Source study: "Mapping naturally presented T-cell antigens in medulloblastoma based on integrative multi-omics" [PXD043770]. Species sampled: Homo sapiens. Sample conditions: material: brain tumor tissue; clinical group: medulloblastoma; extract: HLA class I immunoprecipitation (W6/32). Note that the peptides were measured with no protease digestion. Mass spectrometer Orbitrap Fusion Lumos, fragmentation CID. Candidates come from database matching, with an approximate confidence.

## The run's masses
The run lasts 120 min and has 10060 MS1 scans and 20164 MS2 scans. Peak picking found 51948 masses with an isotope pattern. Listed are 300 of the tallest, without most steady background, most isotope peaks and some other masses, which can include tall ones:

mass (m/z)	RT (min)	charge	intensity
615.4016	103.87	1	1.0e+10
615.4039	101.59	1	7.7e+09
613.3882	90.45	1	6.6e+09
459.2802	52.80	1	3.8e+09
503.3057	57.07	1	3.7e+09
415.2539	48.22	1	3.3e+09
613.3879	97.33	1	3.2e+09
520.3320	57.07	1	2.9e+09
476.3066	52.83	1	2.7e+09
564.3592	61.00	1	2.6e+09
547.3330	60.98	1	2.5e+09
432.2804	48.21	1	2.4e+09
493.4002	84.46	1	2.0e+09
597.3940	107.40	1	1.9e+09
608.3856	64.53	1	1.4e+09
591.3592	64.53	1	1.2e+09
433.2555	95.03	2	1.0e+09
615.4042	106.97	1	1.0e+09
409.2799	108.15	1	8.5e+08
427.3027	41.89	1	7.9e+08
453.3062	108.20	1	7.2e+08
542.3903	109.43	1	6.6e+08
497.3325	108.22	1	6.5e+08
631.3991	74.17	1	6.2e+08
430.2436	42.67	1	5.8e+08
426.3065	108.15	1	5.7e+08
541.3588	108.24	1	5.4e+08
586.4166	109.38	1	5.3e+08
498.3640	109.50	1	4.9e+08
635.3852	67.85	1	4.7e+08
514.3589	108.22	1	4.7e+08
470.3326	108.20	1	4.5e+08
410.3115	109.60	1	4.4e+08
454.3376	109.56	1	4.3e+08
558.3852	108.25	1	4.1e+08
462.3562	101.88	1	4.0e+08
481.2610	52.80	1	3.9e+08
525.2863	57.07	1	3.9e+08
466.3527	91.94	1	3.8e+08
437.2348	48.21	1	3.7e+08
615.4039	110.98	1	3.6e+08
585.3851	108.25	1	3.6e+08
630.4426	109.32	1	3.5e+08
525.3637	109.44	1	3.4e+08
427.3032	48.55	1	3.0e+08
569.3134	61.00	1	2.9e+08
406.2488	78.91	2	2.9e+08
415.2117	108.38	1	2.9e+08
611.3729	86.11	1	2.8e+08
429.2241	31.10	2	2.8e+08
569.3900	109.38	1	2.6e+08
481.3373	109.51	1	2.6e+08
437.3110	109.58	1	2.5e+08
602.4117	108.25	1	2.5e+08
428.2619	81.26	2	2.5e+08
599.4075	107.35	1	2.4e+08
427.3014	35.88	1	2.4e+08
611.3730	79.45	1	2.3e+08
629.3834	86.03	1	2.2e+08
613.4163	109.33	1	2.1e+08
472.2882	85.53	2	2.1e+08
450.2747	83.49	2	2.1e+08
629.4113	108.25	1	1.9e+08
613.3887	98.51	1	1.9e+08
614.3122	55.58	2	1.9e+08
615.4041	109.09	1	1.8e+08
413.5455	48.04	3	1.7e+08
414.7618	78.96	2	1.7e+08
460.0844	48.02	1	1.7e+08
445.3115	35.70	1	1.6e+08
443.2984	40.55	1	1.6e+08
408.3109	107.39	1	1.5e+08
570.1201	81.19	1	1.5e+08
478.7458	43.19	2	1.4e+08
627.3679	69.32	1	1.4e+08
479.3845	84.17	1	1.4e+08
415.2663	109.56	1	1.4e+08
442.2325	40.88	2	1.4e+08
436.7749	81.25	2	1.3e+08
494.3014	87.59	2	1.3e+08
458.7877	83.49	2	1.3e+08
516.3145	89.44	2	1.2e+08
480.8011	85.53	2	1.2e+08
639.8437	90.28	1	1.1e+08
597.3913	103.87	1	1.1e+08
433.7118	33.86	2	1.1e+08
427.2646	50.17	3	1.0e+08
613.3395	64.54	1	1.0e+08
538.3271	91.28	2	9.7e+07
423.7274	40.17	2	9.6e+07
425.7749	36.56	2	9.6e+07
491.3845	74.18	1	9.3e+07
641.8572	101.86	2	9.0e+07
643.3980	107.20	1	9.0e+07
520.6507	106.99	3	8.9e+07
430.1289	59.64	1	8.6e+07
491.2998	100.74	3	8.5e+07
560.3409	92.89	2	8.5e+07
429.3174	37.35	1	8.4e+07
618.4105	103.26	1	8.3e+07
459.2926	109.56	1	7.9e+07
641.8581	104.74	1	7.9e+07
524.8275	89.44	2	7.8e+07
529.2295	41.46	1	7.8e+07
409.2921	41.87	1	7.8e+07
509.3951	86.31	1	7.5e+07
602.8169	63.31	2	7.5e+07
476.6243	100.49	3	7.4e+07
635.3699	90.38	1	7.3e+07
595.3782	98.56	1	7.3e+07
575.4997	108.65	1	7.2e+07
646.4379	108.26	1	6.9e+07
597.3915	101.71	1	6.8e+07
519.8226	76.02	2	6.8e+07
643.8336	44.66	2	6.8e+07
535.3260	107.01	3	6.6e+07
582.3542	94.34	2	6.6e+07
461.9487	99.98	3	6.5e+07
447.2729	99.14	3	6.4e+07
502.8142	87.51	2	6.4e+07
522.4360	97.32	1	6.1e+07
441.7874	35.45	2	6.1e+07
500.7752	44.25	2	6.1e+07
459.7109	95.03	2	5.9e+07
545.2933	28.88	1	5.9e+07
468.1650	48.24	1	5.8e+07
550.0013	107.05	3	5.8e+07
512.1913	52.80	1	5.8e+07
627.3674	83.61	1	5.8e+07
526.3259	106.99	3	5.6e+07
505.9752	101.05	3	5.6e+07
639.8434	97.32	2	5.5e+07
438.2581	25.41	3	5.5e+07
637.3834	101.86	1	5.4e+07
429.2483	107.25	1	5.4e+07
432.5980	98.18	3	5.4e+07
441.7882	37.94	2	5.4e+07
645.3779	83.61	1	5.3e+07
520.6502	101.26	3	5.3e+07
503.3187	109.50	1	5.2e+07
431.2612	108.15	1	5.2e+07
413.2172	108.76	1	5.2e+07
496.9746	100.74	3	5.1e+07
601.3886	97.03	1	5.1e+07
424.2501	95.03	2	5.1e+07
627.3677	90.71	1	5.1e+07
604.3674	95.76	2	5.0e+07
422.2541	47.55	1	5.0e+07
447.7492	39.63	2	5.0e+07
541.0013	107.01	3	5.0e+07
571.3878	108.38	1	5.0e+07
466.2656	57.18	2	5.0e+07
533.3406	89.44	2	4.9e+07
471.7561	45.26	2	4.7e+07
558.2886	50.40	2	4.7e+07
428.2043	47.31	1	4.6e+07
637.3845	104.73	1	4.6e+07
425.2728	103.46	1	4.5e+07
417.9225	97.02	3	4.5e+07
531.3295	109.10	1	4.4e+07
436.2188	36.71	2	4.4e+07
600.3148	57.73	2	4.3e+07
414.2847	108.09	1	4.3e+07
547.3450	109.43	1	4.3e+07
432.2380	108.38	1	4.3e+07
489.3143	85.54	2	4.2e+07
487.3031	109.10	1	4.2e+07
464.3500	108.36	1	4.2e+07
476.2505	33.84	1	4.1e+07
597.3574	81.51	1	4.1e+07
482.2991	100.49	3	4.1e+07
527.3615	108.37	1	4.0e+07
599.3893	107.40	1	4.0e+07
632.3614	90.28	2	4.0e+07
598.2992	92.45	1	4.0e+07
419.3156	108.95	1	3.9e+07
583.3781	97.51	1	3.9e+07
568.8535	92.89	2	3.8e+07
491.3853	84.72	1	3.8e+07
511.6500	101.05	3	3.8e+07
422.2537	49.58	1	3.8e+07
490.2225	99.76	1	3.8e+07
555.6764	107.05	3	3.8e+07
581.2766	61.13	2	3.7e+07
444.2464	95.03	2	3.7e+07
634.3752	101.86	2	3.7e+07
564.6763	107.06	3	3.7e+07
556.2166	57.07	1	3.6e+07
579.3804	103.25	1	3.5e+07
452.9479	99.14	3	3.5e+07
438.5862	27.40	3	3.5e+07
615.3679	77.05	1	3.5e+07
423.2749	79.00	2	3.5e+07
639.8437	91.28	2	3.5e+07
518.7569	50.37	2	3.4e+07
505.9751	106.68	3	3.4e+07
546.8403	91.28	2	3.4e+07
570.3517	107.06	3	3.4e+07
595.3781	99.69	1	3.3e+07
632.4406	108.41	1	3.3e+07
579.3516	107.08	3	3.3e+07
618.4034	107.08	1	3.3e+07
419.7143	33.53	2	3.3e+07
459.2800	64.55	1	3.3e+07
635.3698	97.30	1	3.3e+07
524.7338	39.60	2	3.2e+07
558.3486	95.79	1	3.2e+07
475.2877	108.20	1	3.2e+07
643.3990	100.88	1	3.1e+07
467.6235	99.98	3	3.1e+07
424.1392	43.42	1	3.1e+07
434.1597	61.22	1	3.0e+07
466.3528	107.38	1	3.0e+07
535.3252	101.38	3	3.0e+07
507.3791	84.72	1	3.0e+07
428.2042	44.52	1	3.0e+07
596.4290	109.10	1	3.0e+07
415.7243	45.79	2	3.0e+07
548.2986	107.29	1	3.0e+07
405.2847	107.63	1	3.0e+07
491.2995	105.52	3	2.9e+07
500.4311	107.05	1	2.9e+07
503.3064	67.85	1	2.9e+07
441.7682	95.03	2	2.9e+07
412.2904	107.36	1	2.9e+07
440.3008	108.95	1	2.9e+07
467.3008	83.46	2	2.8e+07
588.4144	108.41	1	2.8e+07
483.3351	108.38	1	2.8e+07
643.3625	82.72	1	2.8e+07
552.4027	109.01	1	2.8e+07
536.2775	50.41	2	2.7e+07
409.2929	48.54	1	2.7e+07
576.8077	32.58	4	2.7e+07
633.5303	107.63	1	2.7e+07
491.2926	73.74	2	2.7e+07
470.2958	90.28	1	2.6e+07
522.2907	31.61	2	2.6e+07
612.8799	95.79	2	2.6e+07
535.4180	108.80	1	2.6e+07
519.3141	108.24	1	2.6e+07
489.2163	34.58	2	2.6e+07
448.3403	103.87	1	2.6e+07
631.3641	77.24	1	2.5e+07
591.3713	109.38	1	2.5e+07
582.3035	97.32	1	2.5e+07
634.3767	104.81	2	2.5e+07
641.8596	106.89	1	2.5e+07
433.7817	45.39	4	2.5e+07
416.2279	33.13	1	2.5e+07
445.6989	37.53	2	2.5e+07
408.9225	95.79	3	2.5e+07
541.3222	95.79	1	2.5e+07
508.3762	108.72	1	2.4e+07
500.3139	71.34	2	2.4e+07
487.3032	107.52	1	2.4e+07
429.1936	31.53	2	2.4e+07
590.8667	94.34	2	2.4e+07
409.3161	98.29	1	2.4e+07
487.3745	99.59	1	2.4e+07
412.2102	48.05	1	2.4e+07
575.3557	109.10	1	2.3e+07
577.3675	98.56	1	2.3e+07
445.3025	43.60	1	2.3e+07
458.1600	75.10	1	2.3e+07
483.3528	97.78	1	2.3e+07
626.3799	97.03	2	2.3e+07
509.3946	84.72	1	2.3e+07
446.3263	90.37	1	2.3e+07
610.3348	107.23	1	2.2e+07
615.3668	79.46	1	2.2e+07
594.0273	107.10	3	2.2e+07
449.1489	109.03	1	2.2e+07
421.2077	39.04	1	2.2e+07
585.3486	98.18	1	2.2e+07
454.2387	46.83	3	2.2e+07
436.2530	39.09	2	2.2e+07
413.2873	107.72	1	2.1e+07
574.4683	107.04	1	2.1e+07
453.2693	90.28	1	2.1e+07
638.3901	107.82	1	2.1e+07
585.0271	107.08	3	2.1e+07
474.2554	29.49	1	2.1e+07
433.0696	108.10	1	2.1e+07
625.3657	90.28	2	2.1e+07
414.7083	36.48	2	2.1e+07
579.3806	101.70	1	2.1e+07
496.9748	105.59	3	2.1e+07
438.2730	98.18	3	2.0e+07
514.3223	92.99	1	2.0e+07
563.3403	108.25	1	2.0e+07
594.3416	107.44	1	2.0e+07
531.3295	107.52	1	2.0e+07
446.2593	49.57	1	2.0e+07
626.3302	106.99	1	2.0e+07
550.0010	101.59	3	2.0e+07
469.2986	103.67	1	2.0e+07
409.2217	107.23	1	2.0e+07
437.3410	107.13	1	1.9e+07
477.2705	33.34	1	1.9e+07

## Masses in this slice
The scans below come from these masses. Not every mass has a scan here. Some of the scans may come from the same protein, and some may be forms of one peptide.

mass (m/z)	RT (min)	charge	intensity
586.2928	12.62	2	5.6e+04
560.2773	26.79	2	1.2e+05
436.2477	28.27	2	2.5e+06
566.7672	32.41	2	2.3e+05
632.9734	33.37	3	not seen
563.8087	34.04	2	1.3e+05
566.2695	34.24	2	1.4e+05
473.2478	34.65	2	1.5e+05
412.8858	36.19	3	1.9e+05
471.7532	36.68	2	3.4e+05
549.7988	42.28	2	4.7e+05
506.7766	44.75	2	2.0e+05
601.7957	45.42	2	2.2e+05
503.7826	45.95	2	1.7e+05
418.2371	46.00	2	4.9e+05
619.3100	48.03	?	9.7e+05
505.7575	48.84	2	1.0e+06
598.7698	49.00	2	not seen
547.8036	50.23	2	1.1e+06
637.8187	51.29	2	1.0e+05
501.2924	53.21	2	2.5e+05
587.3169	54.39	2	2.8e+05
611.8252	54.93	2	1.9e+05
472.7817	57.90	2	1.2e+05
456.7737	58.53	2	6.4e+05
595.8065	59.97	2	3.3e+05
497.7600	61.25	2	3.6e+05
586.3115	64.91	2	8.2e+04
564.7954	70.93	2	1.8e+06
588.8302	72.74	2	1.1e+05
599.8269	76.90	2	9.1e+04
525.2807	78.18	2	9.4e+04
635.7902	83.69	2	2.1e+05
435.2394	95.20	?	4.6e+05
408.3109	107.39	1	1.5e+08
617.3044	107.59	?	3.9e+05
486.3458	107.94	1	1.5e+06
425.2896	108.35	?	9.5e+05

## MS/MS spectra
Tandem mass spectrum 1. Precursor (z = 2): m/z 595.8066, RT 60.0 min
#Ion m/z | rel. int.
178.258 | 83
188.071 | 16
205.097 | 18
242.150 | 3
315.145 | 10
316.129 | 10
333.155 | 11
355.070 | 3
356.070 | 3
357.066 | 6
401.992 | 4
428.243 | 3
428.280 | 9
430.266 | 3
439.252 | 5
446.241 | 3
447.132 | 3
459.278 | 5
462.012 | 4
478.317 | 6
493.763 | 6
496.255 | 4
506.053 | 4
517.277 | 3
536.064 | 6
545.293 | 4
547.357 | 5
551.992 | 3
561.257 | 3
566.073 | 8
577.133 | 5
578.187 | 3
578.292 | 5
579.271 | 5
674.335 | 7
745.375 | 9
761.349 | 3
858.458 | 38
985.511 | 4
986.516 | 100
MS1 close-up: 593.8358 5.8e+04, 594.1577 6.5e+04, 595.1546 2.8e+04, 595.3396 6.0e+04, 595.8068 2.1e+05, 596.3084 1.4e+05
ID: KTSLDEALQW
Posterior probability: 99%
From: Regulator of G-protein signaling 5 (RGS5, O15539)
Annotated peaks:
* 205.10 = y1
* 242.15 = internal LQ
* 315.15 = y2-H2O
* 316.13 = y2-NH3
* 333.16 = y2
* 430.27 = b4
* 446.24 = y3
* 493.76 = b9++
* 517.28 = y4
* 545.29 = b5
* 674.34 = b6
* 745.38 = b7
* 761.35 = y6
* 858.46 = b8
* 986.52 = b9

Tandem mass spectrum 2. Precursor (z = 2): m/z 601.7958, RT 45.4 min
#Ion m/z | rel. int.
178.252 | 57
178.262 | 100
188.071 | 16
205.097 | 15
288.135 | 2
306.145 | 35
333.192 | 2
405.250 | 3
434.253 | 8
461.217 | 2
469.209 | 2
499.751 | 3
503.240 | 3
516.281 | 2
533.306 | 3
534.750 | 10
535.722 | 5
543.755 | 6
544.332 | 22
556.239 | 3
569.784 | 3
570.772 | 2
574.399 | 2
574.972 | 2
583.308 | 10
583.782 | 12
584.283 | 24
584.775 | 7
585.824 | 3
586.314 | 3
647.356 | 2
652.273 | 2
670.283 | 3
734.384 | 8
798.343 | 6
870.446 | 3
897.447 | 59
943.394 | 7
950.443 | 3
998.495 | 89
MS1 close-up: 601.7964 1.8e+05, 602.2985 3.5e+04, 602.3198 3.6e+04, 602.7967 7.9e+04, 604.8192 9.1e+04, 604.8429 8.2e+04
ID: KIYQNSYTW
Posterior probability: 99%
From: ABC-type organic anion transporter ABCA8 (ABCA8, O94911)
Annotated peaks:
* 205.10 = y1
* 288.14 = y2-H2O
* 306.15 = y2
* 405.25 = b3
* 469.21 = y3
* 499.75 = b8++
* 516.28 = b4-NH3
* 533.31 = b4
* 556.24 = y4
* 647.36 = b5
* 652.27 = y5-H2O
* 670.28 = y5
* 734.38 = b6
* 798.34 = y6
* 897.45 = b7
* 943.39 = y7-H2O
* 998.50 = b8

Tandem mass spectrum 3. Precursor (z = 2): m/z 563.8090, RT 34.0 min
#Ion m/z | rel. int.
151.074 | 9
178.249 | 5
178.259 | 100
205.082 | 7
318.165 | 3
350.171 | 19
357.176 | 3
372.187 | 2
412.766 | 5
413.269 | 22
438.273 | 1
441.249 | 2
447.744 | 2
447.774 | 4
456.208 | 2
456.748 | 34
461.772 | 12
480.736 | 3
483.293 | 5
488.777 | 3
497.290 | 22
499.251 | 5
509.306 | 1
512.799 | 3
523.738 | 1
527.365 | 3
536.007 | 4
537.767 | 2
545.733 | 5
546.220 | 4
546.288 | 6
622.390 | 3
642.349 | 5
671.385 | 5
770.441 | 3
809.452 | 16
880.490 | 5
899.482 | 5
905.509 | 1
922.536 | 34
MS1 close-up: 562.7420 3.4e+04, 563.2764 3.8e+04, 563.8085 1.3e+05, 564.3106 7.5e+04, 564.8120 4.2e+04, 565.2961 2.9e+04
ID: INEKPQVIAD
Posterior probability: 99%
From: Endothelial differentiation-related factor 1 (EDF1, O60869)
Annotated peaks:
* 205.08 = y2
* 318.17 = y3
* 357.18 = b3
* 372.19 = internal NEK
* 438.27 = internal PQVI
* 461.77 = b8++
* 488.78 = b9-NH3++
* 497.29 = b9++
* 509.31 = internal PQVIA
* 642.35 = y6
* 770.44 = y7
* 809.45 = b7
* 899.48 = y8
* 905.51 = b8-NH3
* 922.54 = b8

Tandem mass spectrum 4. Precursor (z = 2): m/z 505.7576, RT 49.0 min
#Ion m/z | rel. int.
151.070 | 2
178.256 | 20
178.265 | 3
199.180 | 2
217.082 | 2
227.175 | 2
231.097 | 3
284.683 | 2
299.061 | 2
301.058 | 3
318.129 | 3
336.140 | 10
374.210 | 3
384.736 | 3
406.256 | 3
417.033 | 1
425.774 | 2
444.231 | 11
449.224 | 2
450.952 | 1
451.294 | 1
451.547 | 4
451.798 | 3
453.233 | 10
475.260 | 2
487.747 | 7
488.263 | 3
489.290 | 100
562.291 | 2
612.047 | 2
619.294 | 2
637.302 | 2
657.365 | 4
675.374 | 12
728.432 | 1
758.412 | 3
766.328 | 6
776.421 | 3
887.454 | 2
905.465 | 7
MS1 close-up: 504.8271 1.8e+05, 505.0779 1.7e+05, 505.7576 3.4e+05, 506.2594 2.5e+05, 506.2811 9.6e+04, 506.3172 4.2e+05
ID: LLM(+15.99)TSLTES
Posterior probability: 99%
From: Leucine-rich repeat neuronal protein 1 (LRRN1, Q6UXK5)
Annotated peaks:
* 199.18 = a2
* 217.08 = y2-H2O
* 227.18 = b2
* 318.13 = y3-H2O
* 336.14 = y3
* 374.21 = b3
* 449.22 = y4
* 475.26 = b4
* 562.29 = b5
* 619.29 = y6-H2O
* 637.30 = y6
* 657.37 = b6-H2O
* 675.37 = b6
* 758.41 = b7-H2O
* 766.33 = y7-H2O
* 776.42 = b7
* 887.45 = b8-H2O
* 905.47 = b8

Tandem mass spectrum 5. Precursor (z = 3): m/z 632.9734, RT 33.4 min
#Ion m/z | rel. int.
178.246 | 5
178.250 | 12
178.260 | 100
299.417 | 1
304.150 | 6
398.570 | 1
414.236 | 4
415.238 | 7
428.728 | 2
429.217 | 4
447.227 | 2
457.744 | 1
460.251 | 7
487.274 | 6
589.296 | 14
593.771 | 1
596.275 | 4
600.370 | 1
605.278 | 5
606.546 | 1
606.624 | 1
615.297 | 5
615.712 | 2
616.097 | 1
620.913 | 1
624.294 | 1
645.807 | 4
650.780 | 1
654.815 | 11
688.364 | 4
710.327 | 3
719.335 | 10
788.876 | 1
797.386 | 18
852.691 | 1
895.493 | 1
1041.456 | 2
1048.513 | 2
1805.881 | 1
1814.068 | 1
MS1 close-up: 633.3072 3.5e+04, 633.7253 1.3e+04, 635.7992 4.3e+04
ID: RVPDASQDDGPAVERPST
Posterior probability: 90%
From: Prostaglandin G/H synthase 1 (PTGS1, P23219)
Annotated peaks:
* 304.15 = y3
* 428.73 = y8++
* 460.25 = y4
* 589.30 = y5
* 596.28 = b12-H2O++
* 605.28 = b12++
* 645.81 = b13-H2O++
* 654.82 = b13++
* 688.36 = y6
* 710.33 = b14-H2O++
* 719.34 = b14++
* 788.88 = b15-NH3++
* 797.39 = b15++
* 1041.46 = b10

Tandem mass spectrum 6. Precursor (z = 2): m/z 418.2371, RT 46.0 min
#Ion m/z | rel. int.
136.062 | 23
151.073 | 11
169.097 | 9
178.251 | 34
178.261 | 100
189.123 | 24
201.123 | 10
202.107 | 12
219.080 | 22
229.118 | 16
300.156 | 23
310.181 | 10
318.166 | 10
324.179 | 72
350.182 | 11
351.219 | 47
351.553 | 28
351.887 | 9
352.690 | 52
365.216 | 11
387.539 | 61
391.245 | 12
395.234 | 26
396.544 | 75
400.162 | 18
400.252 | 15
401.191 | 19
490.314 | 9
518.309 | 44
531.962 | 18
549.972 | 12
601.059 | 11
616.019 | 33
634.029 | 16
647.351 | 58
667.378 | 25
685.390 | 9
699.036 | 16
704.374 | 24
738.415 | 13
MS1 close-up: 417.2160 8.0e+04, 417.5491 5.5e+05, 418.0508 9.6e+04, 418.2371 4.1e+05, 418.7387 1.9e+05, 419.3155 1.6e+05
ID: PAIHVEGL
Posterior probability: 99%
From: Neuroblast differentiation-associated protein AHNAK (AHNAK, Q09666)
Annotated peaks:
* 169.10 = b2
* 189.12 = y2
* 300.16 = y3-H2O
* 318.17 = y3
* 324.18 = b6++
* 352.69 = b7++
* 490.31 = a5
* 518.31 = b5
* 647.35 = b6
* 667.38 = y6
* 704.37 = b7
* 738.42 = y7

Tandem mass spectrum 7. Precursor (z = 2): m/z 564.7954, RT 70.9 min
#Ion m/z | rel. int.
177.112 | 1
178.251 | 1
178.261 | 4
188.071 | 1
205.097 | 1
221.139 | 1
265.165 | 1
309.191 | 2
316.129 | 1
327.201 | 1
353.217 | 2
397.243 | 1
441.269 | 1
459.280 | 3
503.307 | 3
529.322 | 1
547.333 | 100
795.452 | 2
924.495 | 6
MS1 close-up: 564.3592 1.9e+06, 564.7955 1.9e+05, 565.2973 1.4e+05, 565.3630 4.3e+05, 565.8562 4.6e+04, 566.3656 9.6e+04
ID: IAHLFNVEW
Posterior probability: 90%
From: NADPH oxidase 2 (CYBB, P04839)
Annotated peaks:
* 205.10 = y1
* 316.13 = y2-H2O
* 795.45 = b7
* 924.50 = b8

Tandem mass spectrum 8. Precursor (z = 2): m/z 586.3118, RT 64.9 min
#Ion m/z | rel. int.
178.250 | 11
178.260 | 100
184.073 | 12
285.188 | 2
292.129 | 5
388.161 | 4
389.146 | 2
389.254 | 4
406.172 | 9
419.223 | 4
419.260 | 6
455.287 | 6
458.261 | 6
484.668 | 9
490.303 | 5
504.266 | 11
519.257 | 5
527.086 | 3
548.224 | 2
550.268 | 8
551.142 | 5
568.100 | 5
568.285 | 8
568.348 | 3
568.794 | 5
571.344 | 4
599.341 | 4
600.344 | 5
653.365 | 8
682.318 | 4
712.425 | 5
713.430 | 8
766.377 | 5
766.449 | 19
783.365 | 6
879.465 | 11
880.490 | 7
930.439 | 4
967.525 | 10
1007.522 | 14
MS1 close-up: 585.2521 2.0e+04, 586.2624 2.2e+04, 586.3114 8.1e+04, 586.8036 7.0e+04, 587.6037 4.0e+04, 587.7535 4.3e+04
ID: KIFTYINSW
Posterior probability: 99%
From: Ubiquitin carboxyl-terminal hydrolase 34 (USP34, Q70CQ2)
Annotated peaks:
* 292.13 = y2
* 388.16 = y3-H2O
* 389.15 = y3-NH3
* 389.25 = b3
* 406.17 = y3
* 490.30 = b4
* 519.26 = y4
* 653.37 = b5
* 682.32 = y5
* 766.45 = b6
* 783.37 = y6
* 880.49 = b7
* 930.44 = y7
* 967.53 = b8
Looks chimeric with: KEIDILPTQL (2+, m/z 585.34): y4 458.26, y5 571.34, b5 599.34, b6 712.43

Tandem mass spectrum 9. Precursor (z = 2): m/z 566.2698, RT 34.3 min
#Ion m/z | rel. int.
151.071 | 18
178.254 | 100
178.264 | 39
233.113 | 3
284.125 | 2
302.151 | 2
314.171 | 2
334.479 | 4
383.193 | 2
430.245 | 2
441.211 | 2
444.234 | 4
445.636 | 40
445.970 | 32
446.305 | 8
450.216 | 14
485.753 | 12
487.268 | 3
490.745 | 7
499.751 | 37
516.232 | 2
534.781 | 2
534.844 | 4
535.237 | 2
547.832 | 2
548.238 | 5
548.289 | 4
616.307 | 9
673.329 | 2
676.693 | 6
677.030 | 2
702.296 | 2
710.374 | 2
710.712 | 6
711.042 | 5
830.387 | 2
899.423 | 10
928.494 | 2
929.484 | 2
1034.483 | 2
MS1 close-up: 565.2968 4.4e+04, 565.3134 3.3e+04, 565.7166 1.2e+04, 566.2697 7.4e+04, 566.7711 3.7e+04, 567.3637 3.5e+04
ID: PGFKGEGPEVD
Posterior probability: 99%
From: Neuroblast differentiation-associated protein AHNAK (AHNAK, Q09666)
Annotated peaks:
* 233.11 = y2
* 284.13 = internal EGP
* 302.15 = b3
* 383.19 = internal GPEV
* 430.25 = b4
* 441.21 = b9-H2O++
* 450.22 = b9++
* 487.27 = b5
* 490.75 = b10-H2O++
* 499.75 = b10++
* 516.23 = y5
* 616.31 = b6
* 673.33 = b7
* 702.30 = y7
* 830.39 = y8
* 899.42 = b9
* 1034.48 = y10

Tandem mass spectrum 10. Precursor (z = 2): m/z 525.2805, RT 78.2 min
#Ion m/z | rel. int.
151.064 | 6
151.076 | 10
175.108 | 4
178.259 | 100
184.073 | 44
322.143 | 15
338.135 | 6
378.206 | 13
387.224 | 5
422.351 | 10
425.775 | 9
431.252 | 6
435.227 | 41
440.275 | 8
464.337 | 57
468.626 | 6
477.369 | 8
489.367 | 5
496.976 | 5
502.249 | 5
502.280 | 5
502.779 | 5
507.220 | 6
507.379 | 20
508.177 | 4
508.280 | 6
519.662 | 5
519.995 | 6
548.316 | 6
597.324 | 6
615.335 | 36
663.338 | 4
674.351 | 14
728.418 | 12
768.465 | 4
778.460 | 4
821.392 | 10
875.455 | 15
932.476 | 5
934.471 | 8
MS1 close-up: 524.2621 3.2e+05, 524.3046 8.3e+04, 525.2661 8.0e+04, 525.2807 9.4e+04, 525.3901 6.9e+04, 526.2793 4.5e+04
ID: TLATDILM(+15.99)GV
Posterior probability: 99%
From: ATP-dependent RNA helicase DHX15 (DHX15, O43143)
Annotated peaks:
* 175.11 = y2
* 322.14 = y3
* 387.22 = b4
* 435.23 = y4
* 502.25 = b5
* 548.32 = y5
* 597.32 = b6-H2O
* 615.34 = b6
* 663.34 = y6
* 728.42 = b7
* 875.46 = b8
* 932.48 = b9
Looks chimeric with: FLDNAIM(+15.99)IV (2+, m/z 526.28): y3 378.21, b6 674.35, b7 821.39, b8 934.47

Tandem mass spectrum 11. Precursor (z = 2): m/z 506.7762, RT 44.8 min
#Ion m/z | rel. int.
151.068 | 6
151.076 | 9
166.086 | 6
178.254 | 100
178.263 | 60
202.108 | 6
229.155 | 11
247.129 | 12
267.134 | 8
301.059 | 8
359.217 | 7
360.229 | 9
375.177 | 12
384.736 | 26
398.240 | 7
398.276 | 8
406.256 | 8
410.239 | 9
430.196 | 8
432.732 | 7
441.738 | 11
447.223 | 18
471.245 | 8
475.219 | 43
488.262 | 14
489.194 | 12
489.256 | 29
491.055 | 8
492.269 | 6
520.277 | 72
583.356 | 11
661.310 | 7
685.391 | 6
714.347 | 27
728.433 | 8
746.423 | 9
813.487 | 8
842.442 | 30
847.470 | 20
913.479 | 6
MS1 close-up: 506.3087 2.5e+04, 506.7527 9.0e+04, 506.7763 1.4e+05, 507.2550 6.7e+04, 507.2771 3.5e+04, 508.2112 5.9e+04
ID: VAKVGQYTF
Posterior probability: 99%
From: NADH dehydrogenase [ubiquinone] 1 alpha subcomplex subunit 11 (NDUFA11, Q86Y39)
Annotated peaks:
* 166.09 = y1
* 267.13 = y2
* 398.28 = b4
* 430.20 = y3
* 583.36 = b6
* 714.35 = y6
* 746.42 = b7
* 842.44 = y7
* 847.47 = b8
* 913.48 = y8

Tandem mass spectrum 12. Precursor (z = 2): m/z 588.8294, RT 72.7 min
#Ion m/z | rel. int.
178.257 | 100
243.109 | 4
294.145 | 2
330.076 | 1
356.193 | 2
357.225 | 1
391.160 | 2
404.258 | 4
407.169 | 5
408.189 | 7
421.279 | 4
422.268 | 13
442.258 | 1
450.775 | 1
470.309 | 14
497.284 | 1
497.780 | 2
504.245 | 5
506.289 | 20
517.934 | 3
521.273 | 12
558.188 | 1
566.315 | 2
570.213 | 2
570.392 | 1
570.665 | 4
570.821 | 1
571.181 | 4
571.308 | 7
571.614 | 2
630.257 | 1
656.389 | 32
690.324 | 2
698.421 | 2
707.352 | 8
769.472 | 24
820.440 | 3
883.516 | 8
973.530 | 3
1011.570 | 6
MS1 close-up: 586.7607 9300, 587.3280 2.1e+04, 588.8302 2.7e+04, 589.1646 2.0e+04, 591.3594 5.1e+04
ID: RSILWLNQF
Posterior probability: 99%
From: Bridge-like lipid transfer protein family member 3B (BLTP3B, A0JNW5)
Annotated peaks:
* 243.11 = internal NQ
* 294.15 = y2
* 356.19 = internal LNQ
* 357.23 = b3
* 391.16 = y3-NH3
* 408.19 = y3
* 442.26 = b7++
* 470.31 = b4
* 497.28 = b8-H2O++
* 497.78 = b8-NH3++
* 504.25 = y4-NH3
* 506.29 = b8++
* 521.27 = y4
* 656.39 = b5
* 690.32 = y5-NH3
* 707.35 = y5
* 769.47 = b6
* 820.44 = y6
* 883.52 = b7
* 1011.57 = b8

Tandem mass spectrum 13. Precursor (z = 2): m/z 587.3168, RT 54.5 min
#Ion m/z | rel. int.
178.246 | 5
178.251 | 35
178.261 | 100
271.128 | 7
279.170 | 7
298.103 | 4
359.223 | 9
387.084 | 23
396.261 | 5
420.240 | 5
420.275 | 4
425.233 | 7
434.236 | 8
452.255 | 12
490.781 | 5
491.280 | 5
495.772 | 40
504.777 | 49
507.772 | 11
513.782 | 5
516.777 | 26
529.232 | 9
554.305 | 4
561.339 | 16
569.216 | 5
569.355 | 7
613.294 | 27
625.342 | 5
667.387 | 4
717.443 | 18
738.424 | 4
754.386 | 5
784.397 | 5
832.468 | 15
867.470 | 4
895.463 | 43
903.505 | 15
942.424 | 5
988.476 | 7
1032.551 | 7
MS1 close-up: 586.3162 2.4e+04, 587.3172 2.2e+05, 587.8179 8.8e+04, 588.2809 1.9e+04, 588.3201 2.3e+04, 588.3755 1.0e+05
ID: (+42.01)-VEADRPGKLF
Posterior probability: 99%
From: RNA-binding motif protein, X chromosome (RBMX, P38159) (or a close relative)
Annotated peaks:
* 271.13 = b2
* 279.17 = y2
* 359.22 = y6++
* 396.26 = internal PGKL
* 452.26 = y8++
* 495.77 = b9-H2O++
* 504.78 = b9++
* 507.77 = y9-H2O++
* 516.78 = y9++
* 561.34 = y5
* 613.29 = b5
* 717.44 = y6
* 832.47 = y7
* 867.47 = a8
* 895.46 = b8
* 903.51 = y8
* 1032.55 = y9

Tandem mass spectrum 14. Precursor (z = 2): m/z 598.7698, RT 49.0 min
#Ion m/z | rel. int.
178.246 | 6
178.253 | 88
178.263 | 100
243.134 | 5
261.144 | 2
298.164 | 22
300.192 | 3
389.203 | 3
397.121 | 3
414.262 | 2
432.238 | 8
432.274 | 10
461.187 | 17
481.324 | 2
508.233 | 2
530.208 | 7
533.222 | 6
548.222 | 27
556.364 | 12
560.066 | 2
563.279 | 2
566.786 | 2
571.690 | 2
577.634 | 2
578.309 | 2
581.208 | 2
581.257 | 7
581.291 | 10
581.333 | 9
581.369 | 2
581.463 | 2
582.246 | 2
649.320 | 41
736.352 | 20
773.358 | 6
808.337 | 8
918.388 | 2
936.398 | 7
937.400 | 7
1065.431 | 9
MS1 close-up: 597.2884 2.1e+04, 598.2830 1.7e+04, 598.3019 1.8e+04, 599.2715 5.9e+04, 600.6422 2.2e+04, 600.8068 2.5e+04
ID: TETESPYQEL
Posterior probability: 99%
From: TYRO protein tyrosine kinase-binding protein (TYROBP, O43914)
Annotated peaks:
* 243.13 = y2-H2O
* 261.14 = y2
* 389.20 = y3
* 461.19 = b4
* 530.21 = b5-H2O
* 548.22 = b5
* 649.32 = y5
* 736.35 = y6
* 808.34 = b7
* 918.39 = b8-H2O
* 936.40 = b8
* 937.40 = b8 iso1
* 1065.43 = b9

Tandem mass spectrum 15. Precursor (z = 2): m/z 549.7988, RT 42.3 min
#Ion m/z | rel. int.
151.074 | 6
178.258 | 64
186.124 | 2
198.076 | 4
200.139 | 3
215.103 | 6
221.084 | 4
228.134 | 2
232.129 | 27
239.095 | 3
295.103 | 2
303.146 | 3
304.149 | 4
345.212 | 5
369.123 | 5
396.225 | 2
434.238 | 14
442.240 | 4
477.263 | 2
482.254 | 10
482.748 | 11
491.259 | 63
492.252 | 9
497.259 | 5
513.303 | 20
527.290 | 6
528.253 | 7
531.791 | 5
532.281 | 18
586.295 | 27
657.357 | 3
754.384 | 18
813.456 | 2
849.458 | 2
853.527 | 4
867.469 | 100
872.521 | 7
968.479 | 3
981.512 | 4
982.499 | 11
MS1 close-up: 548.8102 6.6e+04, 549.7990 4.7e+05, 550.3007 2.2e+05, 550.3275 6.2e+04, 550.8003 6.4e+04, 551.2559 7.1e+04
ID: DAVRGSPAINV
Posterior probability: 99%
From: Transthyretin (TTR, P02766)
Annotated peaks:
* 200.14 = internal IN-CO
* 215.10 = y2-NH3
* 228.13 = internal IN
* 232.13 = y2
* 345.21 = y3
* 396.23 = internal PAIN
* 434.24 = b9++
* 442.24 = b4
* 482.25 = b10-H2O++
* 482.75 = b10-NH3++
* 491.26 = b10++
* 513.30 = y5
* 586.30 = b6
* 657.36 = y7
* 754.38 = b8
* 813.46 = y8
* 849.46 = b9-H2O
* 867.47 = b9
* 981.51 = b10

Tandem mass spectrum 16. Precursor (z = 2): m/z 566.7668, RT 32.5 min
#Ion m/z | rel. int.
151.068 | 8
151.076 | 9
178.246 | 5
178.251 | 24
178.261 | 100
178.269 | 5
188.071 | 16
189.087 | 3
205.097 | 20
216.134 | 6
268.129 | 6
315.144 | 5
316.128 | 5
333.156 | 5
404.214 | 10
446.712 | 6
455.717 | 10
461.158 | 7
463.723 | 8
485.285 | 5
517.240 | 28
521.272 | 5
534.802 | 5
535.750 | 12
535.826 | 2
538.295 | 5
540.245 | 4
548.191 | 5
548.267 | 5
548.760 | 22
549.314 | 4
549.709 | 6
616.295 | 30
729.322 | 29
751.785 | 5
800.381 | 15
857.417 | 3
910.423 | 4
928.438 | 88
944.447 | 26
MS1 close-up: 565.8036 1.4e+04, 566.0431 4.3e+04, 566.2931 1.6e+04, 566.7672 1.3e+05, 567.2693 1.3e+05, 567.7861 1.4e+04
ID: TSSKPDPSQW
Posterior probability: 99%
From: Transforming acidic coiled-coil-containing protein 1 (TACC1, O75410)
Annotated peaks:
* 189.09 = b2
* 205.10 = y1
* 216.13 = internal SK
* 315.14 = y2-H2O
* 316.13 = y2-NH3
* 333.16 = y2
* 404.21 = b4
* 455.72 = b9-H2O++
* 463.72 = y8-H2O++
* 517.24 = y4
* 616.30 = b6
* 729.32 = y6
* 800.38 = b8
* 857.42 = y7
* 910.42 = b9-H2O
* 928.44 = b9
* 944.45 = y8

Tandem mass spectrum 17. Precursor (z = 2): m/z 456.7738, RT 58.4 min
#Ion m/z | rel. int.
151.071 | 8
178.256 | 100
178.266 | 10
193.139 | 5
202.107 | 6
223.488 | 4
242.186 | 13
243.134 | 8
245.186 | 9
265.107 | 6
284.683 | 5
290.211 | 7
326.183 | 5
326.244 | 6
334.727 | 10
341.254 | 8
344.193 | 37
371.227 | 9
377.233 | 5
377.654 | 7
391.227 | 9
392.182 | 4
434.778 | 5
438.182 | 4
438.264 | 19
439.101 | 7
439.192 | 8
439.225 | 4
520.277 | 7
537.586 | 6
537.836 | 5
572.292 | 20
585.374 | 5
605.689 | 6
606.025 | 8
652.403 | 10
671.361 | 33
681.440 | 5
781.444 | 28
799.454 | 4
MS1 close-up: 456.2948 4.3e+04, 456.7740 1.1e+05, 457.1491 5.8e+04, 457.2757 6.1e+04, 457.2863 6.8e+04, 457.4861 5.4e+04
ID: IKVPDVEL
Posterior probability: 98%
From: Neuroblast differentiation-associated protein AHNAK (AHNAK, Q09666)
Annotated peaks:
* 242.19 = b2
* 243.13 = y2-H2O
* 341.25 = b3
* 391.23 = b7++
* 572.29 = y5
* 652.40 = b6
* 671.36 = y6
* 781.44 = b7
* 799.45 = y7

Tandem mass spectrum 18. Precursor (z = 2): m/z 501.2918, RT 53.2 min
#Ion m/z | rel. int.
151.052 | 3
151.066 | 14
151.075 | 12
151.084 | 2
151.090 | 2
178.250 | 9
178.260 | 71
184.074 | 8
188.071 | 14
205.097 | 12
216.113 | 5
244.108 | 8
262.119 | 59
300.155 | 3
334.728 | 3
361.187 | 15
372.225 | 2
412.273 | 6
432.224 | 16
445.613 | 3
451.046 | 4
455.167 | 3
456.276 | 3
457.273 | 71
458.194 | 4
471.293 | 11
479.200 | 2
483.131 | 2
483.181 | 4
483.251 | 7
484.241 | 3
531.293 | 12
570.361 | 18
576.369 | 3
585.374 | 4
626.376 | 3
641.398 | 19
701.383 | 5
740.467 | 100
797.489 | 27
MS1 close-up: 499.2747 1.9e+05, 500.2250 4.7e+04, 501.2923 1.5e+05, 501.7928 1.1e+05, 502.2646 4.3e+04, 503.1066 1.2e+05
ID: KVGSVVAVGW
Posterior probability: 99%
From: Sodium-dependent phosphate transporter 2 (SLC20A2, Q08357)
Annotated peaks:
* 205.10 = y1
* 244.11 = y2-H2O
* 262.12 = y2
* 361.19 = y3
* 372.23 = b4
* 432.22 = y4
* 471.29 = b5
* 531.29 = y5
* 570.36 = b6
* 641.40 = b7
* 740.47 = b8
* 797.49 = b9

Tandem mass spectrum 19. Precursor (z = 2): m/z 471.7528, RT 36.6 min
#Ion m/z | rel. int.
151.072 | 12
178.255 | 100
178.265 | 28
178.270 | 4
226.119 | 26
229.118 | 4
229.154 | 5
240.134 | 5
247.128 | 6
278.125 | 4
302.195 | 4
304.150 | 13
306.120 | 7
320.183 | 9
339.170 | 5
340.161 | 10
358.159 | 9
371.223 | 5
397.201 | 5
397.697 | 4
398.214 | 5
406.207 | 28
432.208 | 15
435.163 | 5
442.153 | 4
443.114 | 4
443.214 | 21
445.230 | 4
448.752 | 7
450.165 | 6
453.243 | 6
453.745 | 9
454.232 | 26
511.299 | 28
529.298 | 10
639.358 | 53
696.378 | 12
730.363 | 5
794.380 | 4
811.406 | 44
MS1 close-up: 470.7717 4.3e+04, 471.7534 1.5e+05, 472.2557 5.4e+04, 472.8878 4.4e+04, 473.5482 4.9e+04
ID: RGPSLQGDL
Posterior probability: 99%
From: Neuroblast differentiation-associated protein AHNAK (AHNAK, Q09666)
Annotated peaks:
* 229.12 = y2-H2O
* 247.13 = y2
* 304.15 = y3
* 320.18 = b6++
* 397.20 = b8-H2O++
* 397.70 = b8-NH3++
* 398.21 = b4
* 406.21 = b8++
* 432.21 = y4
* 511.30 = b5
* 639.36 = b6
* 696.38 = b7
* 794.38 = b8-NH3
* 811.41 = b8

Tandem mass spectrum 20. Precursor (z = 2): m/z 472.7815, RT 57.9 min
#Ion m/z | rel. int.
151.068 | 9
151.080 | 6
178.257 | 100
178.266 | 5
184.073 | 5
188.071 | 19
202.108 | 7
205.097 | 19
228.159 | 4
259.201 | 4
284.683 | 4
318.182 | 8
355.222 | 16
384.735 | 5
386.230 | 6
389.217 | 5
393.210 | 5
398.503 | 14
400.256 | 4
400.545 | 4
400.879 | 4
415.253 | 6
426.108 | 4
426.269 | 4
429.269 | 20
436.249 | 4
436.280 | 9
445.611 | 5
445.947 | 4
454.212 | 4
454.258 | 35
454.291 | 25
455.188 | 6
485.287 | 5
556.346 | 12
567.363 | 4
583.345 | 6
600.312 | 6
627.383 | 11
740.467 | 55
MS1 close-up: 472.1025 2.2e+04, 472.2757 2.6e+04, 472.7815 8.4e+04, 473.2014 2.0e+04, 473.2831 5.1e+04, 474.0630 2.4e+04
ID: KTIGGVALW
Posterior probability: 99%
From: ABC-type organic anion transporter ABCA8 (ABCA8, O94911)
Annotated peaks:
* 205.10 = y1
* 318.18 = y2
* 389.22 = y3
* 400.26 = b4
* 556.35 = b6
* 627.38 = b7
* 740.47 = b8

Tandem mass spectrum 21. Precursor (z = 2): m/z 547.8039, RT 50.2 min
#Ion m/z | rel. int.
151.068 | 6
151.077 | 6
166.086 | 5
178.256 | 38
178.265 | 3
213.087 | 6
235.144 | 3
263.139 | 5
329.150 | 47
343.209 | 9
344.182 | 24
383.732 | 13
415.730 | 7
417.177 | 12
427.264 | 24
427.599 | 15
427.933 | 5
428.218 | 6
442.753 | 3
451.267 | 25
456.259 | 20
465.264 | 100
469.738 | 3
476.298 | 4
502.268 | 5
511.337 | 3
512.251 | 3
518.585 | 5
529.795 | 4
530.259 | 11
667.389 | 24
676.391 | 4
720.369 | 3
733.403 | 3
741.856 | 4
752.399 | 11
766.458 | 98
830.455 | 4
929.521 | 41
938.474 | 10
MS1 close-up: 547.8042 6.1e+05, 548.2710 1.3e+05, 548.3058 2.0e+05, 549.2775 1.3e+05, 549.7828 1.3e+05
ID: VSRPVQVYF
Posterior probability: 99%
From: Nuclear factor of activated T-cells, cytoplasmic 4 (NFATC4, Q14934)
Annotated peaks:
* 166.09 = y1
* 235.14 = internal VY-CO
* 263.14 = internal VY
* 329.15 = y2
* 343.21 = b3
* 383.73 = b7++
* 428.22 = y3
* 456.26 = b8-H2O++
* 465.26 = b8++
* 667.39 = b6
* 752.40 = y6
* 766.46 = b7
* 929.52 = b8

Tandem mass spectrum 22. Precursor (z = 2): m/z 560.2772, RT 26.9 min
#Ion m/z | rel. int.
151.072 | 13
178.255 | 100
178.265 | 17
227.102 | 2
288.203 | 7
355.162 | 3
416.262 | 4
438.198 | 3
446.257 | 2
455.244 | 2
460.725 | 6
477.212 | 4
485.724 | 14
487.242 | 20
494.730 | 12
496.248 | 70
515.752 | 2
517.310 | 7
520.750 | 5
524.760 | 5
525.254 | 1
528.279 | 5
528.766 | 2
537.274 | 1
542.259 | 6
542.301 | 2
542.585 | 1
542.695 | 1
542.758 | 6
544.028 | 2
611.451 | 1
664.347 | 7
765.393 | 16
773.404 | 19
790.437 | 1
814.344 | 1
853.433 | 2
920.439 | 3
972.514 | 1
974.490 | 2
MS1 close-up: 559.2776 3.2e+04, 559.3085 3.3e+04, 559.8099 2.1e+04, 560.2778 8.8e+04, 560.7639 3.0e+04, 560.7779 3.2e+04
ID: AGPETM(+15.99)TQRL
Posterior probability: 99%
From: Adenylate kinase isoenzyme 1 (AK1, P00568)
Annotated peaks:
* 227.10 = internal PE
* 288.20 = y2
* 355.16 = b4
* 416.26 = y3
* 438.20 = b5-H2O
* 485.72 = b9-H2O++
* 487.24 = y8-H2O++
* 494.73 = b9++
* 496.25 = y8++
* 515.75 = y9-H2O++
* 517.31 = y4
* 524.76 = y9++
* 528.28 = prec-CH4SO++
* 664.35 = y5
* 765.39 = y6
* 814.34 = b8-H2O

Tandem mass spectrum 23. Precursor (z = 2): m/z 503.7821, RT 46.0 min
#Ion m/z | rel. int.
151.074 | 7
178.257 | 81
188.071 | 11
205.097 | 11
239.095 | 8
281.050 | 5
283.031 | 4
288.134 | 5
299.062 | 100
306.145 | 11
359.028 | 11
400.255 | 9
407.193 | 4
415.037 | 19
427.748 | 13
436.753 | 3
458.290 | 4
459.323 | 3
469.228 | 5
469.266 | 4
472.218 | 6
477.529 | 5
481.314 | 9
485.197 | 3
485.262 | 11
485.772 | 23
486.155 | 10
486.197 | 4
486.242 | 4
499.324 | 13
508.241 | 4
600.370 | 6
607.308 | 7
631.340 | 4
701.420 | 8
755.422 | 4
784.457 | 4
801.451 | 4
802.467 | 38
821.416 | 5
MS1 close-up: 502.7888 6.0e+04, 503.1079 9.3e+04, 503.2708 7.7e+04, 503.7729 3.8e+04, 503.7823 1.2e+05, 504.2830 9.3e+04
ID: KTGLVTTTW
Posterior probability: 99%
From: DCC-interacting protein 13-beta (APPL2, Q8NEU8)
Annotated peaks:
* 205.10 = y1
* 288.13 = y2-H2O
* 306.15 = y2
* 400.26 = b4
* 407.19 = y3
* 481.31 = b5-H2O
* 499.32 = b5
* 508.24 = y4
* 600.37 = b6
* 607.31 = y5
* 701.42 = b7
* 784.46 = b8-H2O
* 802.47 = b8

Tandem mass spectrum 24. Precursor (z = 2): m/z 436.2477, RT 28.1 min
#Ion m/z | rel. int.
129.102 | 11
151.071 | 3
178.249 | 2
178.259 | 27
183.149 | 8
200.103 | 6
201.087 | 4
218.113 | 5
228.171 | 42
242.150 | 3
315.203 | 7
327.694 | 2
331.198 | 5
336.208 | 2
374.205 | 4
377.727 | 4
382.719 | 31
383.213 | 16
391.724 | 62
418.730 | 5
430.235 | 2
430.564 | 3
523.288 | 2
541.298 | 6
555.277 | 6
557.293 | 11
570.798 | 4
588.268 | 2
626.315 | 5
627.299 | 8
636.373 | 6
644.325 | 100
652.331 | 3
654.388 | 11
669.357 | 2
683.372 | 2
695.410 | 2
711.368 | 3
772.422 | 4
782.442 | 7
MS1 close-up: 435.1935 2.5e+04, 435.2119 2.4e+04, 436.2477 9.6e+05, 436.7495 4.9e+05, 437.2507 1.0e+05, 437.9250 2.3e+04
ID: VKSPELQA
Posterior probability: 99%
From: Apolipoprotein A-II (APOA2, P02652)
Annotated peaks:
* 200.10 = y2-H2O
* 201.09 = y2-NH3
* 218.11 = y2
* 228.17 = b2
* 242.15 = internal LQ
* 315.20 = b3
* 327.69 = b6++
* 331.20 = y3
* 382.72 = b7-H2O++
* 383.21 = b7-NH3++
* 391.72 = b7++
* 523.29 = b5-H2O
* 541.30 = b5
* 557.29 = y5
* 626.32 = y6-H2O
* 627.30 = y6-NH3
* 636.37 = b6-H2O
* 644.33 = y6
* 654.39 = b6
* 772.42 = y7
* 782.44 = b7

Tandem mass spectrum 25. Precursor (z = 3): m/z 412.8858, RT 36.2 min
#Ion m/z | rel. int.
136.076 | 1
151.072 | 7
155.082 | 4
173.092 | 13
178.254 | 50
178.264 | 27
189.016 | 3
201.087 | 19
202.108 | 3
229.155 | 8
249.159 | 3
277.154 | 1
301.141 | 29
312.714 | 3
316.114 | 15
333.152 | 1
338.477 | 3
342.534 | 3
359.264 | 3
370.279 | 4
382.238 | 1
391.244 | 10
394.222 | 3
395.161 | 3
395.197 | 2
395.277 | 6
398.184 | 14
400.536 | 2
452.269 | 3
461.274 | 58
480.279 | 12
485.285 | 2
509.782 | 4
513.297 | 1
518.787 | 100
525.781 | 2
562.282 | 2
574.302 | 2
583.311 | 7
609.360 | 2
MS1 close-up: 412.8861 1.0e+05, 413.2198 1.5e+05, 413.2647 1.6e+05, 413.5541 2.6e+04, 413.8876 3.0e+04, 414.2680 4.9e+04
ID: AEDPSKSYVKL
Posterior probability: 95%
From: Histone acetyltransferase type B catalytic subunit (HAT1, O14929)
Annotated peaks:
* 136.08 = imm Y
* 173.09 = a2
* 201.09 = b2
* 316.11 = b3
* 359.26 = y3
* 395.16 = b4-H2O
* 452.27 = y8-H2O++
* 461.27 = y8++
* 509.78 = y9-H2O++
* 518.79 = y9++
* 574.30 = y10-H2O++
* 583.31 = y10++
* 609.36 = y5

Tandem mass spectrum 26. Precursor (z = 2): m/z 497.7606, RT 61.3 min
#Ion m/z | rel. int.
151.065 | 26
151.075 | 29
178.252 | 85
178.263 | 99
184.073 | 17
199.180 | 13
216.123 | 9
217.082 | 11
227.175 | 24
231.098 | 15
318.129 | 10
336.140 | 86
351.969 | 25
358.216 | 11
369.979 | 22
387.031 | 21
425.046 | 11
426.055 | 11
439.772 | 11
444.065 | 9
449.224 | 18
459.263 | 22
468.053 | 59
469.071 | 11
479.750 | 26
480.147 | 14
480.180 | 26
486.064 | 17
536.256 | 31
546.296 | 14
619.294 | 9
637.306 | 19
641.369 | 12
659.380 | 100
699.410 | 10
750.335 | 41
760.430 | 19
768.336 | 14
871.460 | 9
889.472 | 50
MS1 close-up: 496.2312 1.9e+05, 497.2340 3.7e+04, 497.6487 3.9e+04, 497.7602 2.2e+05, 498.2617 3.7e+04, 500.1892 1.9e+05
Against scan 4, this peptide measures about 15.99 Da lighter. Recurring here: that scan's b2, y3, y4 and y6. Moved by the same mass: that scan's b3 to 358.22, b4 to 459.26, b5 to 546.30, b6 to 659.38, b7 to 760.43.
ID: LLMTSLTES
Posterior probability: 99%
From: Leucine-rich repeat neuronal protein 1 (LRRN1, Q6UXK5)
Annotated peaks:
* 199.18 = a2
* 217.08 = y2-H2O
* 227.18 = b2
* 231.10 = internal TE
* 318.13 = y3-H2O
* 336.14 = y3
* 358.22 = b3
* 449.22 = y4
* 459.26 = b4
* 536.26 = y5
* 546.30 = b5
* 619.29 = y6-H2O
* 637.31 = y6
* 641.37 = b6-H2O
* 659.38 = b6
* 750.34 = y7-H2O
* 760.43 = b7
* 871.46 = b8-H2O
* 889.47 = b8

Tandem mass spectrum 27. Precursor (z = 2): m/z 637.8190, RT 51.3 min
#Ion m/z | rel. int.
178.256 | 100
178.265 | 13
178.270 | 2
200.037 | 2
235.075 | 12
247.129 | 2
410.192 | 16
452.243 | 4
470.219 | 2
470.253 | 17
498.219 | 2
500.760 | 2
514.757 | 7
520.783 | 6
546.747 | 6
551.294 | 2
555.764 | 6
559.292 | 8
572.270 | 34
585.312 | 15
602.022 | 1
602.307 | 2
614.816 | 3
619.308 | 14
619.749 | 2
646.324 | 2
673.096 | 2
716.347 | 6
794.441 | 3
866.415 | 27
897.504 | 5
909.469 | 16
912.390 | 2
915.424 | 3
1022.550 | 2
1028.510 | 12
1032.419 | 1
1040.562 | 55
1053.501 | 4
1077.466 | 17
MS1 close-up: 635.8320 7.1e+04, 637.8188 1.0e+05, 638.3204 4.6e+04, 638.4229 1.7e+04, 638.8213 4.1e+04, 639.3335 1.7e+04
ID: SM(+15.99)PKVSGPDLDL
Posterior probability: 99%
From: Neuroblast differentiation-associated protein AHNAK (AHNAK, Q09666)
Annotated peaks:
* 235.08 = b2
* 247.13 = y2
* 514.76 = b10++
* 520.78 = y10++
* 559.29 = b5
* 572.27 = b11++
* 646.32 = b6
* 716.35 = y7
* 915.42 = b9
* 1022.55 = y10-H2O
* 1028.51 = b10
* 1040.56 = y10

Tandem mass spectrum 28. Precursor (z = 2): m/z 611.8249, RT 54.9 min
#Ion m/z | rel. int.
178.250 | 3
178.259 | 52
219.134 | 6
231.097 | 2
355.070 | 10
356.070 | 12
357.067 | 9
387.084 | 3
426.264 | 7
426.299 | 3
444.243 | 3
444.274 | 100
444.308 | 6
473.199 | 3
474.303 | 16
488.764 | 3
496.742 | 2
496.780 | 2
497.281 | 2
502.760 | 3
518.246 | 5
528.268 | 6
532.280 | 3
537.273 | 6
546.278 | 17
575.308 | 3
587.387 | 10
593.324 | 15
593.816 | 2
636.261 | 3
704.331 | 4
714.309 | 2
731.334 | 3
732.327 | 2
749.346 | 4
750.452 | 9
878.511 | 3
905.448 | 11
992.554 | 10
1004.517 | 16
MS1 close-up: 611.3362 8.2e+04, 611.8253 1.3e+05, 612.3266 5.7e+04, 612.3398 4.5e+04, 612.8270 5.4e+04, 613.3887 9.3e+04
ID: TENQYLRVSL
Posterior probability: 99%
From: Cell cycle progression protein 1 (CCPG1, Q9ULG6)
Annotated peaks:
* 219.13 = y2
* 231.10 = b2
* 473.20 = b4
* 474.30 = y4
* 496.78 = y8++
* 497.28 = y8++ iso1
* 502.76 = b8++
* 537.27 = b9-H2O++
* 546.28 = b9++
* 587.39 = y5
* 636.26 = b5
* 731.33 = b6-H2O
* 732.33 = b6-NH3
* 749.35 = b6
* 750.45 = y6
* 878.51 = y7
* 905.45 = b7
* 992.55 = y8
* 1004.52 = b8

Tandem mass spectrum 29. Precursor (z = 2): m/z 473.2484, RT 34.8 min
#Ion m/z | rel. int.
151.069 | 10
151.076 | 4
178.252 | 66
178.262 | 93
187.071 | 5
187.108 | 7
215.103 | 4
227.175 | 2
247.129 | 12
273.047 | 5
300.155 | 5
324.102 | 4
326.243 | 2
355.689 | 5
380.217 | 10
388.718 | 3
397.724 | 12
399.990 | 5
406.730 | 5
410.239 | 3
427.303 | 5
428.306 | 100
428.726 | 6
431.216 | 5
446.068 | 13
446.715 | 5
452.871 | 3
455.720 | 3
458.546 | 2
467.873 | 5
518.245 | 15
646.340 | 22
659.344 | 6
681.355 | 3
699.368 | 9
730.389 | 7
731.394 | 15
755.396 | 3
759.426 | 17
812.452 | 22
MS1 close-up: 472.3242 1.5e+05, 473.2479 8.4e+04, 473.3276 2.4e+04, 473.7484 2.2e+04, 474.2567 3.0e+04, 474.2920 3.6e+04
ID: ADIKSPSLD
Posterior probability: 99%
From: Neuroblast differentiation-associated protein AHNAK (AHNAK, Q09666)
Annotated peaks:
* 187.07 = b2
* 247.13 = y2
* 300.16 = b3
* 380.22 = y7++
* 397.72 = b8-H2O++
* 406.73 = b8++
* 410.24 = b4-H2O
* 428.73 = y8-H2O++
* 431.22 = y4
* 518.25 = y5
* 646.34 = y6
* 681.36 = b7-H2O
* 699.37 = b7
* 759.43 = y7
* 812.45 = b8

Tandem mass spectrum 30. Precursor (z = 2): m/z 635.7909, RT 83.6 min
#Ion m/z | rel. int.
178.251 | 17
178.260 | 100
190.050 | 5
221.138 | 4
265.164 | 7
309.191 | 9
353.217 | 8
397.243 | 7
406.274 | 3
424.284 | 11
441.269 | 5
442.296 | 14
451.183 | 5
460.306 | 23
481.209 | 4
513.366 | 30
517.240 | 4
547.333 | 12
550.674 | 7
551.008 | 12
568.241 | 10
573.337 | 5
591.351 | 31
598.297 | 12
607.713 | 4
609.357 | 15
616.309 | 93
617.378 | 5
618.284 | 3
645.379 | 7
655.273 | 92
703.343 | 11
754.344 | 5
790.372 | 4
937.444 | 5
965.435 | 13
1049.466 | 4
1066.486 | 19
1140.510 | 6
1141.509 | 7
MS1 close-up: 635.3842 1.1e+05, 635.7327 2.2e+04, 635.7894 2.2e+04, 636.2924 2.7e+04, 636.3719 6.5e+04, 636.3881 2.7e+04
ID: ASFPNVSSFEW
Posterior probability: 99%
From: Prolyl endopeptidase-like (PREPL, Q4J6C6)
Annotated peaks:
* 451.18 = internal SSFE
* 481.21 = y3
* 517.24 = b5
* 568.24 = y4
* 598.30 = b6-H2O
* 616.31 = b6
* 655.27 = y5
* 703.34 = b7
* 754.34 = y6
* 790.37 = b8
* 937.44 = b9
* 965.44 = y8
* 1049.47 = b10-NH3
* 1066.49 = b10

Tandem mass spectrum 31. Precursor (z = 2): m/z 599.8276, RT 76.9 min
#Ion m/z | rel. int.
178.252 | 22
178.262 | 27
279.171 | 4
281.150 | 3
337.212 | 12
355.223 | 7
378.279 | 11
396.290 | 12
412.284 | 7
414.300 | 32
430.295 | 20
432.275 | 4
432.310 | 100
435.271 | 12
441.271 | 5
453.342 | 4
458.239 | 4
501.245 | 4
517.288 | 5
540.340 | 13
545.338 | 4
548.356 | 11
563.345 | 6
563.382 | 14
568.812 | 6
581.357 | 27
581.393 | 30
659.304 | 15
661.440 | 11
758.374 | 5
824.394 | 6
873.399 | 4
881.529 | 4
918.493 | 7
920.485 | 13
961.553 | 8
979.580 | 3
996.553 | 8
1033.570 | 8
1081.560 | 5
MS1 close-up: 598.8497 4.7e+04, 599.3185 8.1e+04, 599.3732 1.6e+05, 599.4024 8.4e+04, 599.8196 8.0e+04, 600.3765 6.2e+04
ID: TTDGYLLRLF
Posterior probability: 99%
From: Small ribosomal subunit protein eS1 (RPS3A, P61247)
Annotated peaks:
* 279.17 = y2
* 435.27 = y3
* 441.27 = y7++
* 517.29 = b9++
* 548.36 = y4
* 661.44 = y5
* 881.53 = y7
* 920.49 = b8
* 996.55 = y8
* 1033.57 = b9

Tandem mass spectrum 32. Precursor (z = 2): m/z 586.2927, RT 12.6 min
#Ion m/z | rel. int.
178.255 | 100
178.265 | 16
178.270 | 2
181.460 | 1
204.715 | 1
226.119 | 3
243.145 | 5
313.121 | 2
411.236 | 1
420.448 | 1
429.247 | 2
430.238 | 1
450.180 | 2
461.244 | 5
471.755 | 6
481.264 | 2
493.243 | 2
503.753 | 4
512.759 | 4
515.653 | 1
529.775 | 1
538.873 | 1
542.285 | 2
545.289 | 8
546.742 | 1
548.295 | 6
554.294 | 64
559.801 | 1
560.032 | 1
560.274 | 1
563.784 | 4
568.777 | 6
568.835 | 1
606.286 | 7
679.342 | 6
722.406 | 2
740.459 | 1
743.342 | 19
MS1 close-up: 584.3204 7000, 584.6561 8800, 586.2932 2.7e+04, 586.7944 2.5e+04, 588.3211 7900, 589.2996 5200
ID: SVNKHRHM(+15.99)F
Posterior probability: 98%
From: Phospholipase ABHD3 (ABHD3, Q8WU67)
Annotated peaks:
* 313.12 = y2
* 411.24 = b4-H2O
* 429.25 = b4
* 430.24 = b7++
* 450.18 = y3
* 461.24 = y7-CH4SO++
* 493.24 = y7++
* 503.75 = b8++
* 542.29 = y4-CH4SO
* 548.30 = b5-H2O
* 554.29 = prec-CH4SO++
* 606.29 = y4
* 679.34 = y5-CH4SO
* 722.41 = b6
* 743.34 = y5

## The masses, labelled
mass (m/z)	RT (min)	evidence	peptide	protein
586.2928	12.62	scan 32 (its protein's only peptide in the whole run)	SVNKHRHM(+15.99)F	ABHD3 (rests on one peptide)
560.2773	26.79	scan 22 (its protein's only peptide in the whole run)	AGPETM(+15.99)TQRL	AK1 (rests on one peptide)
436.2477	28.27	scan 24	VKSPELQA	APOA2
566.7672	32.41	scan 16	TSSKPDPSQW	TACC1
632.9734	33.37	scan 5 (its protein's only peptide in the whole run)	RVPDASQDDGPAVERPST	PTGS1 (rests on one peptide)
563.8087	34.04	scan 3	INEKPQVIAD	EDF1
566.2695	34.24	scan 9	PGFKGEGPEVD	AHNAK
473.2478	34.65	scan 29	ADIKSPSLD	AHNAK
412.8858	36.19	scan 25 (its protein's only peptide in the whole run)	AEDPSKSYVKL	HAT1 (rests on one peptide)
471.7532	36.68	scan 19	RGPSLQGDL	AHNAK
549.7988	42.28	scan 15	DAVRGSPAINV	TTR
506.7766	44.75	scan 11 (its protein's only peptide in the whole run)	VAKVGQYTF	NDUFA11 (rests on one peptide)
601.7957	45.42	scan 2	KIYQNSYTW	ABCA8
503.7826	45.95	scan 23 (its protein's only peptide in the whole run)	KTGLVTTTW	APPL2 (rests on one peptide)
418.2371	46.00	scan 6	PAIHVEGL	AHNAK
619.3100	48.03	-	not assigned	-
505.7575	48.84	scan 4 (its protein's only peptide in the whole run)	LLM(+15.99)TSLTES	LRRN1 (rests on one peptide)
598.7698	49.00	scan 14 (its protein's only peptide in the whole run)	TETESPYQEL	TYROBP (rests on one peptide)
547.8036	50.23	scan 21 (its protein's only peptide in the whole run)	VSRPVQVYF	NFATC4 (rests on one peptide)
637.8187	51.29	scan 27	SM(+15.99)PKVSGPDLDL	AHNAK
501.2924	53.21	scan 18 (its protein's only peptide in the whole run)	KVGSVVAVGW	SLC20A2 (rests on one peptide)
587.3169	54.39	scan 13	(+42.01)-VEADRPGKLF	RBMX (or a close relative)
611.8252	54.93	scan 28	TENQYLRVSL	CCPG1
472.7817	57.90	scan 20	KTIGGVALW	ABCA8
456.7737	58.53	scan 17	IKVPDVEL	AHNAK
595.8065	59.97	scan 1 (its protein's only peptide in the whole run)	KTSLDEALQW	RGS5 (rests on one peptide)
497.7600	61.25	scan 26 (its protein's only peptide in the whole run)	LLMTSLTES	LRRN1 (rests on one peptide)
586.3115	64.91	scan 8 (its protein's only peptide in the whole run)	KIFTYINSW	USP34 (rests on one peptide)
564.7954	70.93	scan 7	IAHLFNVEW	CYBB
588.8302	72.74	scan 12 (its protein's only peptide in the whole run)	RSILWLNQF	BLTP3B (rests on one peptide)
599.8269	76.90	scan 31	TTDGYLLRLF	RPS3A
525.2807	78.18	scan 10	TLATDILM(+15.99)GV	DHX15
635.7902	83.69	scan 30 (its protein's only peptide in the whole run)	ASFPNVSSFEW	PREPL (rests on one peptide)
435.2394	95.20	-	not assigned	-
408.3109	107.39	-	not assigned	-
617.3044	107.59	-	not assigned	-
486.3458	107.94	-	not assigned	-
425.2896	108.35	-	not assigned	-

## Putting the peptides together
- Scans 2 and 20: 2 peptides of ABC-type organic anion transporter ABCA8 (ABCA8, O94911). These scans cover residues 833-841 and 885-893 of its 1621 residues.
- Scans 6, 9, 17, 19, 27 and 29: 6 peptides of Neuroblast differentiation-associated protein AHNAK (AHNAK, Q09666). These scans cover residues 847-854, 1393-1403, 4989-4997, 5127-5134, 5293-5304 and 5366-5374 of its 5890 residues.